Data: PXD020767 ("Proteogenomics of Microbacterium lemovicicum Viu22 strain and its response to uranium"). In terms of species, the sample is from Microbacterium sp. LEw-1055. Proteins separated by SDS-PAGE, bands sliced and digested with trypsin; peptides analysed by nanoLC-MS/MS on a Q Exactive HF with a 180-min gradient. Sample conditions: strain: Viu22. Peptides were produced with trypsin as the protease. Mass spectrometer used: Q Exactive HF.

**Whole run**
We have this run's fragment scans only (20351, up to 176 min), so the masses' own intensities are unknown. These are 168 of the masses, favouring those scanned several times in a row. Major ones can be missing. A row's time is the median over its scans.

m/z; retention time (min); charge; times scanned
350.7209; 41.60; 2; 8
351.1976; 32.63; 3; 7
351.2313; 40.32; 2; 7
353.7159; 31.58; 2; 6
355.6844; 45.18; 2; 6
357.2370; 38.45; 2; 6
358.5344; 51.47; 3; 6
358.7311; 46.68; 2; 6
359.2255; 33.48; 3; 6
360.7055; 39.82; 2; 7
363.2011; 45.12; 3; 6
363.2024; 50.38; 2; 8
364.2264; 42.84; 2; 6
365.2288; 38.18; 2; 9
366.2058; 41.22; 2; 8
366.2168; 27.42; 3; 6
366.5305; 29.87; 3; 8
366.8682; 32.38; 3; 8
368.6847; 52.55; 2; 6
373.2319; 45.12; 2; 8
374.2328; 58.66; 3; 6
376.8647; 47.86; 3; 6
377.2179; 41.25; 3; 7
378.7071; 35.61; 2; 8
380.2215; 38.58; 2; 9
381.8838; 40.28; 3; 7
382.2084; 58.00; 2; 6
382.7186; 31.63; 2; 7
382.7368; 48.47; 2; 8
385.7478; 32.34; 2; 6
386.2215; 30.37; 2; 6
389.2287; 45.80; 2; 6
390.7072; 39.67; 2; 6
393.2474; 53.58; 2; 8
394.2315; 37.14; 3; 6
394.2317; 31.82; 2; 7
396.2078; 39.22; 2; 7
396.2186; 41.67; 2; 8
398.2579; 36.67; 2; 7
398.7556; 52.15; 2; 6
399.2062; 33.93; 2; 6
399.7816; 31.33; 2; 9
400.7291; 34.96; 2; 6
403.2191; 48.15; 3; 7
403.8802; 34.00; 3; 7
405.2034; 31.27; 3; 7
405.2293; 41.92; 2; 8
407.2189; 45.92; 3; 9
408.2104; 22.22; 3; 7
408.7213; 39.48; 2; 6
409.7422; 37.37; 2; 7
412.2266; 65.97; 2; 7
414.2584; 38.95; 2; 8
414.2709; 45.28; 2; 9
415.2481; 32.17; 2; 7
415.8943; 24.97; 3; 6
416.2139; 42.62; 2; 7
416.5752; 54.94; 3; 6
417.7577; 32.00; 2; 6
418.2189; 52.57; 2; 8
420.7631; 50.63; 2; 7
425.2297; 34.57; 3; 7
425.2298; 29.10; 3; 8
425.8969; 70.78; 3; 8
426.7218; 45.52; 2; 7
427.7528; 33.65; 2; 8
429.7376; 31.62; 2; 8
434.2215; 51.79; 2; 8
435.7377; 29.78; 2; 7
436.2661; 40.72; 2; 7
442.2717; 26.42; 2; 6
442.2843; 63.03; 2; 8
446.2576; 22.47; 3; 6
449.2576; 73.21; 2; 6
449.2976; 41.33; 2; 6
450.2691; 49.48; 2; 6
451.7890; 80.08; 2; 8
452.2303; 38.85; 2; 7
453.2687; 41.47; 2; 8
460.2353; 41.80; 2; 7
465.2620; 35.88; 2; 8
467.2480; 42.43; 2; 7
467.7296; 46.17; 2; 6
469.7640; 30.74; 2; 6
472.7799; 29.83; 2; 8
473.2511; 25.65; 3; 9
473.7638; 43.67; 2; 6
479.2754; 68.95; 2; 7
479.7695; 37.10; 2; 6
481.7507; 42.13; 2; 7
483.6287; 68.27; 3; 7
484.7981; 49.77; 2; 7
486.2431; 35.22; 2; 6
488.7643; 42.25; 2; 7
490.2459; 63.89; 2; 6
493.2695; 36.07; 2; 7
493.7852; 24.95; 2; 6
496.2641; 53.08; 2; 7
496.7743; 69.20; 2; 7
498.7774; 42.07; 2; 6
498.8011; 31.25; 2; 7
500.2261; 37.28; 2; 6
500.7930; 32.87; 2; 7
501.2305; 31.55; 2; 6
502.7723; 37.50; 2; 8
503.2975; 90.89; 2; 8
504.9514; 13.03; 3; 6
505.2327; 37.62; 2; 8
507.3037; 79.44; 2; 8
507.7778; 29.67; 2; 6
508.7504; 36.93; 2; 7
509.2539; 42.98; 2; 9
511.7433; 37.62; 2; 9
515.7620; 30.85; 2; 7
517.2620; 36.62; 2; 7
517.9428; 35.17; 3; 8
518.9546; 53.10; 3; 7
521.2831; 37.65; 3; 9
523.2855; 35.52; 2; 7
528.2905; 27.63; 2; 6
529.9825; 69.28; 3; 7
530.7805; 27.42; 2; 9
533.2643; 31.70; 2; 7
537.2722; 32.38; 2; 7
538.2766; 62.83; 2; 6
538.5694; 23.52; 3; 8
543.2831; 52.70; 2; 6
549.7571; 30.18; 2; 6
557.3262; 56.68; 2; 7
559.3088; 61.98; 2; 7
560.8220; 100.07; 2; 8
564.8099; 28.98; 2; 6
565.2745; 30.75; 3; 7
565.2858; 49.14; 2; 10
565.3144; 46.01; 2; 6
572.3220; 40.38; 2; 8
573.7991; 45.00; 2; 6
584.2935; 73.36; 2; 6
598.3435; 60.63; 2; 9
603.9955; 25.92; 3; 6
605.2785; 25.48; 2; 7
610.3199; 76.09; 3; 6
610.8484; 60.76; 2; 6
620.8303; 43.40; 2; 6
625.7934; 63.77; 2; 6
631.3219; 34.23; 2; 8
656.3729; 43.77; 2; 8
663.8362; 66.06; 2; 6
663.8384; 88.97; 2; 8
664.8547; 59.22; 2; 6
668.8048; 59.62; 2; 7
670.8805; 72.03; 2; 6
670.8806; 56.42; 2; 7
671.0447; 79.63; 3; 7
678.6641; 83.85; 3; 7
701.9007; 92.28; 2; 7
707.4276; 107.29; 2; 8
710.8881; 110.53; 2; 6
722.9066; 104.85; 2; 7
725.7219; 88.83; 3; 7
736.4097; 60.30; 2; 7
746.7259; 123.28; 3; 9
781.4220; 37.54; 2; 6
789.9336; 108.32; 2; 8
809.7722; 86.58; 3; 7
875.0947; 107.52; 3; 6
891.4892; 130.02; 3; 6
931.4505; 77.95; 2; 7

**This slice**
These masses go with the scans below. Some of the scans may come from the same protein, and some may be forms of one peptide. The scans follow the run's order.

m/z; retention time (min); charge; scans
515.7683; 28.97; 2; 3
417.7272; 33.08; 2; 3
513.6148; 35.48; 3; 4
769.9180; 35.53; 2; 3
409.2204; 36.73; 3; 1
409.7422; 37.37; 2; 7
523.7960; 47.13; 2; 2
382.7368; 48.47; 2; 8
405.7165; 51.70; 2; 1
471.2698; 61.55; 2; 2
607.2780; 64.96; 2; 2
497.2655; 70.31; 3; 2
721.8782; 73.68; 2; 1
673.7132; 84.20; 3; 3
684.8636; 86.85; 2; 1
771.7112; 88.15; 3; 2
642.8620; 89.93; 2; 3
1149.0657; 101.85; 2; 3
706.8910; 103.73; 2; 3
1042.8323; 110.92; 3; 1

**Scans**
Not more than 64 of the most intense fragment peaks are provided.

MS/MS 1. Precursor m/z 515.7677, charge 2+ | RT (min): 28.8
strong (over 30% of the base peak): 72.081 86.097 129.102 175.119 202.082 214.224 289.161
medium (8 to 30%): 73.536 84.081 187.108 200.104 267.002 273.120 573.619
Top hit: SNAQLIDNR (confident)
Assigned peaks:
| m/z | ion |
|---|---|
| 86.097 | imm. L/I |
| 175.119 | y1 |
| 200.104 | internal-AQ |
| 202.082 | b2 |
| 273.120 | b3 |
| 289.161 | y2 |

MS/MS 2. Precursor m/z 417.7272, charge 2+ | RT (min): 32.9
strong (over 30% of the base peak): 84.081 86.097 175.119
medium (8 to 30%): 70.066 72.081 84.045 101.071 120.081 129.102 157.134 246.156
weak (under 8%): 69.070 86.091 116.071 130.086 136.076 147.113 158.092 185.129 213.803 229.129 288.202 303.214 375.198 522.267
Top hit: IAQFEAR (confident)
Assigned peaks:
| m/z | ion |
|---|---|
| 84.045 | imm. E-H2O |
| 86.097 | imm. L/I |
| 101.071 | imm. Q |
| 120.081 | imm. F |
| 157.134 | a2 |
| 158.092 | y1-NH3 |
| 175.119 | y1 |
| 185.129 | b2 |
| 229.129 | y2-NH3 |
| 246.156 | y2 |
| 375.198 | y3 |
| 522.267 | y4 |

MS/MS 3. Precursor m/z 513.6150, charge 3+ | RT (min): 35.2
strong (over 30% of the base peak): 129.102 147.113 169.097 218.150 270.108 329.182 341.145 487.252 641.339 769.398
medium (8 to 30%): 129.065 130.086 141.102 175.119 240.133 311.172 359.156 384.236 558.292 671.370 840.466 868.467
Top hit: RLNQEQVLAPGDAK (confident)
Assigned peaks:
| m/z | ion |
|---|---|
| 129.102 | y1-H2O |
| 130.086 | y1-NH3 |
| 141.102 | internal-AP-CO |
| 147.113 | y1 |
| 169.097 | internal-AP |
| 218.150 | y2 |
| 270.108 | internal-PGD |
| 341.145 | internal-APGD |
| 384.236 | b3 |
| 487.252 | y5 |
| 558.292 | y6 |
| 641.339 | b5 |
| 671.370 | y7 |
| 769.398 | b6 |
| 840.466 | a7 |
| 868.467 | b7 |

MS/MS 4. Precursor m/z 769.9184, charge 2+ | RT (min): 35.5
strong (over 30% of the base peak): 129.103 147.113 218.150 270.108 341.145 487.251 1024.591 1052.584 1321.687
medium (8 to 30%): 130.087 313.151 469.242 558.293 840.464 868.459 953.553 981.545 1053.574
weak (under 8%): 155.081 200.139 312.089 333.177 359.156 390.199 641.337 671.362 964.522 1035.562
The same neutral mass as scan 3, at another charge and at about the same time. The peaks in common include that scan's b5, b7, y1, y2, y5 and y6.
Top hit: RLNQEQVLAPGDAK (confident)
Assigned peaks:
| m/z | ion |
|---|---|
| 129.103 | y1-H2O |
| 130.087 | y1-NH3 |
| 147.113 | y1 |
| 155.081 | internal-PG |
| 200.139 | y2-H2O |
| 218.150 | y2 |
| 270.108 | internal-PGD |
| 333.177 | y3 |
| 341.145 | internal-APGD |
| 390.199 | y4 |
| 469.242 | y5-H2O |
| 487.251 | y5 |
| 558.293 | y6 |
| 641.337 | b5 |
| 840.464 | a7 |
| 868.459 | b7 |
| 953.553 | a8 |
| 964.522 | b8-NH3 |
| 981.545 | b8 |
| 1024.591 | a9 |
| 1035.562 | b9-NH3 |
| 1052.584 | b9 |
| 1321.687 | b12 |

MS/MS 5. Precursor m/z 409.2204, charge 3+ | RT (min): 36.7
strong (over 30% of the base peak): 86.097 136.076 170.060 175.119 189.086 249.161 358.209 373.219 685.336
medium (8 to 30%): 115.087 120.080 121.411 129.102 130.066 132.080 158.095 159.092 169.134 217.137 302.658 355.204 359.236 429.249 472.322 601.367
Top hit: unknown

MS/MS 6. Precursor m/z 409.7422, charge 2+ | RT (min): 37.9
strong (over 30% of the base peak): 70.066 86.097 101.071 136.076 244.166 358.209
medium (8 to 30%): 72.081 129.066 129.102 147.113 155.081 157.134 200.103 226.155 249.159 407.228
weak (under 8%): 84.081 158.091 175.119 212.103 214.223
Top hit: GAAIVYPK (confident)
Assigned peaks:
| m/z | ion |
|---|---|
| 70.066 | imm. P |
| 72.081 | imm. V |
| 84.081 | imm. K-NH3 |
| 86.097 | imm. L/I |
| 101.071 | a2 |
| 129.066 | b2 |
| 129.102 | y1-H2O |
| 136.076 | imm. Y |
| 147.113 | y1 |
| 200.103 | b3 |
| 226.155 | y2-H2O |
| 244.166 | y2 |
| 407.228 | y3 |

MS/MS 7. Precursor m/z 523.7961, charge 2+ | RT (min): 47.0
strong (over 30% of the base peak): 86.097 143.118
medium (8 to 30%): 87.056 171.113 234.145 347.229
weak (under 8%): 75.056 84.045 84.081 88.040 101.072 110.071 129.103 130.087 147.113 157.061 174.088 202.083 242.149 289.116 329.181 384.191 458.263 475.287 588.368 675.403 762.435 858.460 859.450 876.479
Top hit: GINSSLQLSK (confident)
Assigned peaks:
| m/z | ion |
|---|---|
| 84.045 | imm. Q-NH3 |
| 84.081 | imm. K-NH3 |
| 86.097 | imm. L/I |
| 87.056 | imm. N |
| 101.072 | imm. Q |
| 129.103 | y1-H2O |
| 130.087 | y1-NH3 |
| 143.118 | a2 |
| 147.113 | y1 |
| 171.113 | b2 |
| 174.088 | internal-NS-CO |
| 202.083 | internal-NS |
| 234.145 | y2 |
| 242.149 | internal-LQ |
| 289.116 | internal-NSS |
| 329.181 | internal-SLQ |
| 347.229 | y3 |
| 458.263 | y4-NH3 |
| 475.287 | y4 |
| 588.368 | y5 |
| 675.403 | y6 |
| 762.435 | y7 |
| 858.460 | y8-H2O |
| 859.450 | y8-NH3 |
| 876.479 | y8 |

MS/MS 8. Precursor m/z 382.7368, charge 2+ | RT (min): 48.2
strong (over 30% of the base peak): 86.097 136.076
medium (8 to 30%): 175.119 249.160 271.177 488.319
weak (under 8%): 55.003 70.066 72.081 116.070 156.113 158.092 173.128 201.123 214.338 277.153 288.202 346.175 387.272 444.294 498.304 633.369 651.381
Top hit: no confident match

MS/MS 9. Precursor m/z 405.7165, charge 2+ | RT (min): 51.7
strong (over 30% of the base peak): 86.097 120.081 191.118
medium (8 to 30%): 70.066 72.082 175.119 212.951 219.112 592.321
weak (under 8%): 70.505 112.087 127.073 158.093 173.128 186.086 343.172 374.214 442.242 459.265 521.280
Top hit: AFAFAGAR (confident)
Assigned peaks:
| m/z | ion |
|---|---|
| 112.087 | imm. R-NH3 |
| 120.081 | imm. F |
| 158.093 | y1-NH3 |
| 175.119 | y1 |
| 191.118 | a2 |
| 219.112 | b2 |
| 374.214 | y4 |
| 521.280 | y5 |
| 592.321 | y6 |

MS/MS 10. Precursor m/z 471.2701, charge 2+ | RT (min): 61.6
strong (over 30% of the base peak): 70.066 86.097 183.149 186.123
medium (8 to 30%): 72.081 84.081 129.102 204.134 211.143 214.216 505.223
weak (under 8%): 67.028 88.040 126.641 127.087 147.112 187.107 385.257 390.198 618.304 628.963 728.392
Top hit: LPLIDADGK (confident)
Assigned peaks:
| m/z | ion |
|---|---|
| 70.066 | imm. P |
| 84.081 | imm. K-NH3 |
| 86.097 | imm. L/I |
| 88.040 | imm. D |
| 129.102 | y1-H2O |
| 147.112 | y1 |
| 183.149 | a2 |
| 186.123 | y2-H2O |
| 187.107 | y2-NH3 |
| 204.134 | y2 |
| 211.143 | b2 |
| 390.198 | y4 |
| 505.223 | y5 |
| 618.304 | y6 |

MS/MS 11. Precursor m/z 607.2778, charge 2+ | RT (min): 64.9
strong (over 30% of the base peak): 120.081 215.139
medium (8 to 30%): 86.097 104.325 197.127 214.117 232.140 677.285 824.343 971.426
Top hit: EIFFENSDGR (probable)
Assigned peaks:
| m/z | ion |
|---|---|
| 86.097 | imm. L/I |
| 120.081 | imm. F |
| 215.139 | a2 |
| 232.140 | y2 |
| 677.285 | y6 |
| 824.343 | y7 |
| 971.426 | y8 |

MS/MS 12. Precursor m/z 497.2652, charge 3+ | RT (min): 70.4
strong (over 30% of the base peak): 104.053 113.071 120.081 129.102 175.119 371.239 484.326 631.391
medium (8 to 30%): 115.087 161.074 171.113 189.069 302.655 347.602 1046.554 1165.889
Top hit: LGMAAGDDKFLPVR (probable)
Assigned peaks:
| m/z | ion |
|---|---|
| 104.053 | imm. M |
| 120.081 | imm. F |
| 161.074 | internal-GM-CO |
| 171.113 | b2 |
| 175.119 | y1 |
| 189.069 | internal-GM |
| 371.239 | y3 |
| 484.326 | y4 |
| 631.391 | y5 |
| 1046.554 | y9 |

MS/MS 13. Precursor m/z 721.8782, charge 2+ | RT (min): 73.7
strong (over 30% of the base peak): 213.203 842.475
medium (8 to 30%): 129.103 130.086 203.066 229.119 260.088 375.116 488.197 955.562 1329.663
Top hit: IDSGDLPTVAAEVR (probable)
Assigned peaks:
| m/z | ion |
|---|---|
| 203.066 | internal-DS |
| 229.119 | b2 |
| 260.088 | internal-DSG |
| 375.116 | internal-DSGD |
| 488.197 | b5 |
| 842.475 | y8 |
| 955.562 | y9 |
| 1329.663 | y13 |

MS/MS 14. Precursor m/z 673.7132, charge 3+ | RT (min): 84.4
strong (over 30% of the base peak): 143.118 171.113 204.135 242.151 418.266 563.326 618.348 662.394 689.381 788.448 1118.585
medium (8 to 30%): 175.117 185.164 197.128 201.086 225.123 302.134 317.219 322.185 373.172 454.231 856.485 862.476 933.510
Top hit: LQLAHVAEAQGIVAAETIGK (confident)
Assigned peaks:
| m/z | ion |
|---|---|
| 143.118 | internal-VA-CO |
| 171.113 | internal-VA |
| 201.086 | internal-AE |
| 204.135 | y2 |
| 225.123 | b2-NH3 |
| 242.151 | b2 |
| 302.134 | internal-AET |
| 317.219 | y3 |
| 322.185 | internal-LAH |
| 373.172 | internal-AAET |
| 418.266 | y4 |
| 563.326 | b5 |
| 618.348 | y6 |
| 662.394 | b6 |
| 689.381 | y7 |
| 788.448 | y8 |
| 862.476 | b8 |
| 933.510 | b9 |
| 1118.585 | b11 |

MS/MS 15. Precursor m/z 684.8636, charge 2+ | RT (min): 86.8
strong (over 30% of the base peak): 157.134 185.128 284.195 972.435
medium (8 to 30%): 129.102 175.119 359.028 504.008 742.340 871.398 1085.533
Top hit: LAVLTEAEFYGR (confident)
Assigned peaks:
| m/z | ion |
|---|---|
| 157.134 | a2 |
| 175.119 | y1 |
| 185.128 | b2 |
| 284.195 | b3 |
| 742.340 | y6 |
| 871.398 | y7 |
| 972.435 | y8 |
| 1085.533 | y9 |

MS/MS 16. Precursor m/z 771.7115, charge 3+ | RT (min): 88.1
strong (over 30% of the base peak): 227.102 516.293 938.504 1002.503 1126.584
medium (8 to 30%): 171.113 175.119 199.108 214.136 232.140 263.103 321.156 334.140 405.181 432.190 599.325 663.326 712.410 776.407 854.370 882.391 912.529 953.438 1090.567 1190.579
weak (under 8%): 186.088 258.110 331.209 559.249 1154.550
Top hit: VAGGYTAFDAAVSTPELM(+15.99)GQVGR (confident)
Assigned peaks:
| m/z | ion |
|---|---|
| 171.113 | b2 |
| 175.119 | y1 |
| 186.088 | internal-GQ |
| 199.108 | internal-TP |
| 227.102 | internal-PE |
| 232.140 | y2 |
| 258.110 | internal-DAA |
| 263.103 | internal-FD |
| 331.209 | y3 |
| 334.140 | internal-AFD |
| 432.190 | internal-M(+15.99)GQV |
| 516.293 | y5 |
| 599.325 | y6-CH4SO |
| 663.326 | y6 |
| 712.410 | y7-CH4SO |
| 776.407 | y7 |
| 882.391 | b9 |
| 938.504 | y9-CH4SO |
| 953.438 | b10 |
| 1002.503 | y9 |
| 1126.584 | y11-CH4SO |
| 1190.579 | y11 |

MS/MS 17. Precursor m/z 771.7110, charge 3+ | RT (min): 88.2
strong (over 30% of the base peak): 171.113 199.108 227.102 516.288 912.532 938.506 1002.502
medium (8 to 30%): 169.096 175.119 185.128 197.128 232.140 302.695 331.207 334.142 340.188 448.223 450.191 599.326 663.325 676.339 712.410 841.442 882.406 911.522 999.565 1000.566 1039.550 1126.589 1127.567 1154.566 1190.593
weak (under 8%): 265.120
The same precursor as scan 16 and at about the same time. Shared peaks include that scan's b9, y1, y2, y3, y5, y6, y9 and y11.
Top hit: VAGGYTAFDAAVSTPELM(+15.99)GQVGR (probable)
Assigned peaks:
| m/z | ion |
|---|---|
| 171.113 | b2 |
| 175.119 | y1 |
| 232.140 | y2 |
| 331.207 | y3 |
| 334.142 | internal-AFD |
| 340.188 | internal-PEL |
| 448.223 | b5 |
| 516.288 | y5 |
| 599.326 | y6-CH4SO |
| 663.325 | y6 |
| 712.410 | y7-CH4SO |
| 882.406 | b9 |
| 938.506 | y9-CH4SO |
| 1002.502 | y9 |
| 1039.550 | y10-CH4SO |
| 1126.589 | y11-CH4SO |
| 1190.593 | y11 |

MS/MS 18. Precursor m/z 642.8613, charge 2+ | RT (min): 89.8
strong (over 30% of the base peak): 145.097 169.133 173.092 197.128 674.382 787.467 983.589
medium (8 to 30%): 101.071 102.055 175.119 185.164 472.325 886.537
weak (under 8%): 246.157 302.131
Top hit: TAEPVISDLLAR (confident)
Assigned peaks:
| m/z | ion |
|---|---|
| 102.055 | imm. E |
| 145.097 | a2 |
| 169.133 | internal-PV-CO |
| 173.092 | b2 |
| 175.119 | y1 |
| 197.128 | internal-PV |
| 246.157 | y2 |
| 302.131 | b3 |
| 472.325 | y4 |
| 674.382 | y6 |
| 787.467 | y7 |
| 886.537 | y8 |
| 983.589 | y9 |

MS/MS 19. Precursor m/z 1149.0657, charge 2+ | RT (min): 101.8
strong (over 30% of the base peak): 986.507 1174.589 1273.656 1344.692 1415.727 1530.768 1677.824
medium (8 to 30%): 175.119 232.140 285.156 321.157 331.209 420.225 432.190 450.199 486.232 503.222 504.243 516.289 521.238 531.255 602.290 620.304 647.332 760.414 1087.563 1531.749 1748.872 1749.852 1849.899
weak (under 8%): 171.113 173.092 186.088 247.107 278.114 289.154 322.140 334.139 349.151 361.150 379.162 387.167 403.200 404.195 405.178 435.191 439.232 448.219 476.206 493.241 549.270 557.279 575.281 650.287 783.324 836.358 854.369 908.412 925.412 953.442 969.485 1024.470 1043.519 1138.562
Against scan 17, the neutral mass is about 15.99 Da lighter. The peaks in common include that scan's b2, b5, y1, y2, y3 and y5. Moved by the same mass: that scan's y6 to 647.332, y9 to 986.507, y11 to 1174.589.
Top hit: VAGGYTAFDAAVSTPELMGQVGR (confident)
Assigned peaks:
| m/z | ion |
|---|---|
| 171.113 | b2 |
| 173.092 | internal-TA |
| 175.119 | y1 |
| 186.088 | internal-GQ |
| 232.140 | y2 |
| 278.114 | internal-GGY |
| 285.156 | b4 |
| 322.140 | internal-GYT |
| 331.209 | y3 |
| 334.139 | internal-AFD |
| 349.151 | internal-AGGY |
| 379.162 | internal-GGYT |
| 405.178 | internal-AFDA |
| 420.225 | a5 |
| 435.191 | internal-TAFD |
| 448.219 | b5 |
| 516.289 | y5 |
| 531.255 | b6-H2O |
| 549.270 | b6 |
| 602.290 | b7-H2O |
| 620.304 | b7 |
| 647.332 | y6 |
| 760.414 | y7 |
| 953.442 | b10 |
| 969.485 | y9-NH3 |
| 986.507 | y9 |
| 1024.470 | b11 |
| 1087.563 | y10 |
| 1174.589 | y11 |
| 1273.656 | y12 |
| 1344.692 | y13 |
| 1415.727 | y14 |
| 1530.768 | y15 |
| 1677.824 | y16 |
| 1748.872 | y17 |
| 1849.899 | y18 |

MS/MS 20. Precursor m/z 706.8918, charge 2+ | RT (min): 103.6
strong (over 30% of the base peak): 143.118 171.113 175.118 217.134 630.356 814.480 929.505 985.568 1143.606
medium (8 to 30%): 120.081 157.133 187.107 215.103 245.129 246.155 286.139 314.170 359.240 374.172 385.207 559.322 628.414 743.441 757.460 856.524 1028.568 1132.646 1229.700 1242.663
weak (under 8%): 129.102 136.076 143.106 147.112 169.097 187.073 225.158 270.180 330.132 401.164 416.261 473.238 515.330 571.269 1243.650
Top hit: AVVDVDALAAEIAR (confident)
Assigned peaks:
| m/z | ion |
|---|---|
| 143.118 | a2 |
| 171.113 | b2 |
| 175.118 | y1 |
| 187.073 | internal-DA |
| 187.107 | internal-VD-CO |
| 215.103 | internal-VD |
| 246.155 | y2 |
| 270.180 | b3 |
| 286.139 | internal-VDA |
| 314.170 | internal-VVD |
| 330.132 | internal-DVD |
| 359.240 | y3 |
| 385.207 | b4 |
| 401.164 | internal-DVDA |
| 559.322 | y5 |
| 630.356 | y6 |
| 743.441 | y7 |
| 814.480 | y8 |
| 929.505 | y9 |
| 1028.568 | y10 |
| 1143.606 | y11 |
| 1242.663 | y12 |
Another precursor seems to contribute: LAPFEVEIVAVAR/2 at m/z 707.41, with y4 416.261, y5 515.330, y6 628.414, y7 757.460, y8 856.524, y9 985.568

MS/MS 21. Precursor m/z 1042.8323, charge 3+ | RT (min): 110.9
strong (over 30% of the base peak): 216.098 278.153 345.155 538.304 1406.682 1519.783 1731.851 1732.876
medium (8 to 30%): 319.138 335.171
Top hit: SAGFNTALGDEGGFAPDLPSNREGLDFLMK (possible)
Assigned peaks:
| m/z | ion |
|---|---|
| 216.098 | b3 |
| 278.153 | y2 |
| 319.138 | internal-GFN |
| 345.155 | b4-H2O |
| 538.304 | y4 |
| 1406.682 | y12 |
| 1519.783 | y13 |
| 1731.851 | y15 |

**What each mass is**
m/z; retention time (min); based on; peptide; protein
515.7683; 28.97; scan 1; SNAQLIDNR; ftsH
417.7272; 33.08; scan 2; IAQFEAR; leuD
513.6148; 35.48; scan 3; RLNQEQVLAPGDAK; -
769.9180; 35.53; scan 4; RLNQEQVLAPGDAK; -
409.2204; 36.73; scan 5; not assigned; -
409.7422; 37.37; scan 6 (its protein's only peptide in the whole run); GAAIVYPK; SAM-dependent methyltransferase (A0A147F1S0) (rests on one peptide)
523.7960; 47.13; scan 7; GINSSLQLSK; -
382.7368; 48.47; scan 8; not assigned; -
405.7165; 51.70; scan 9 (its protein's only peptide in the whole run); AFAFAGAR; Histidinol-phosphate transaminase (A0ACD4B9I5) (rests on one peptide)
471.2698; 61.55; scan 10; LPLIDADGK; -
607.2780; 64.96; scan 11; EIFFENSDGR; -
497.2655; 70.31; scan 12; LGMAAGDDKFLPVR; -
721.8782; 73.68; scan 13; IDSGDLPTVAAEVR; -
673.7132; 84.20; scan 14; LQLAHVAEAQGIVAAETIGK; -
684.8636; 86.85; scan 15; LAVLTEAEFYGR; -
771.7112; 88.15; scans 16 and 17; VAGGYTAFDAAVSTPELM(+15.99)GQVGR; -
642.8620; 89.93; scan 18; TAEPVISDLLAR; -
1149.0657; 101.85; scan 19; VAGGYTAFDAAVSTPELMGQVGR; -
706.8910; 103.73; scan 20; AVVDVDALAAEIAR; -
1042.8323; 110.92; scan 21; SAGFNTALGDEGGFAPDLPSNREGLDFLMK (uncertain); -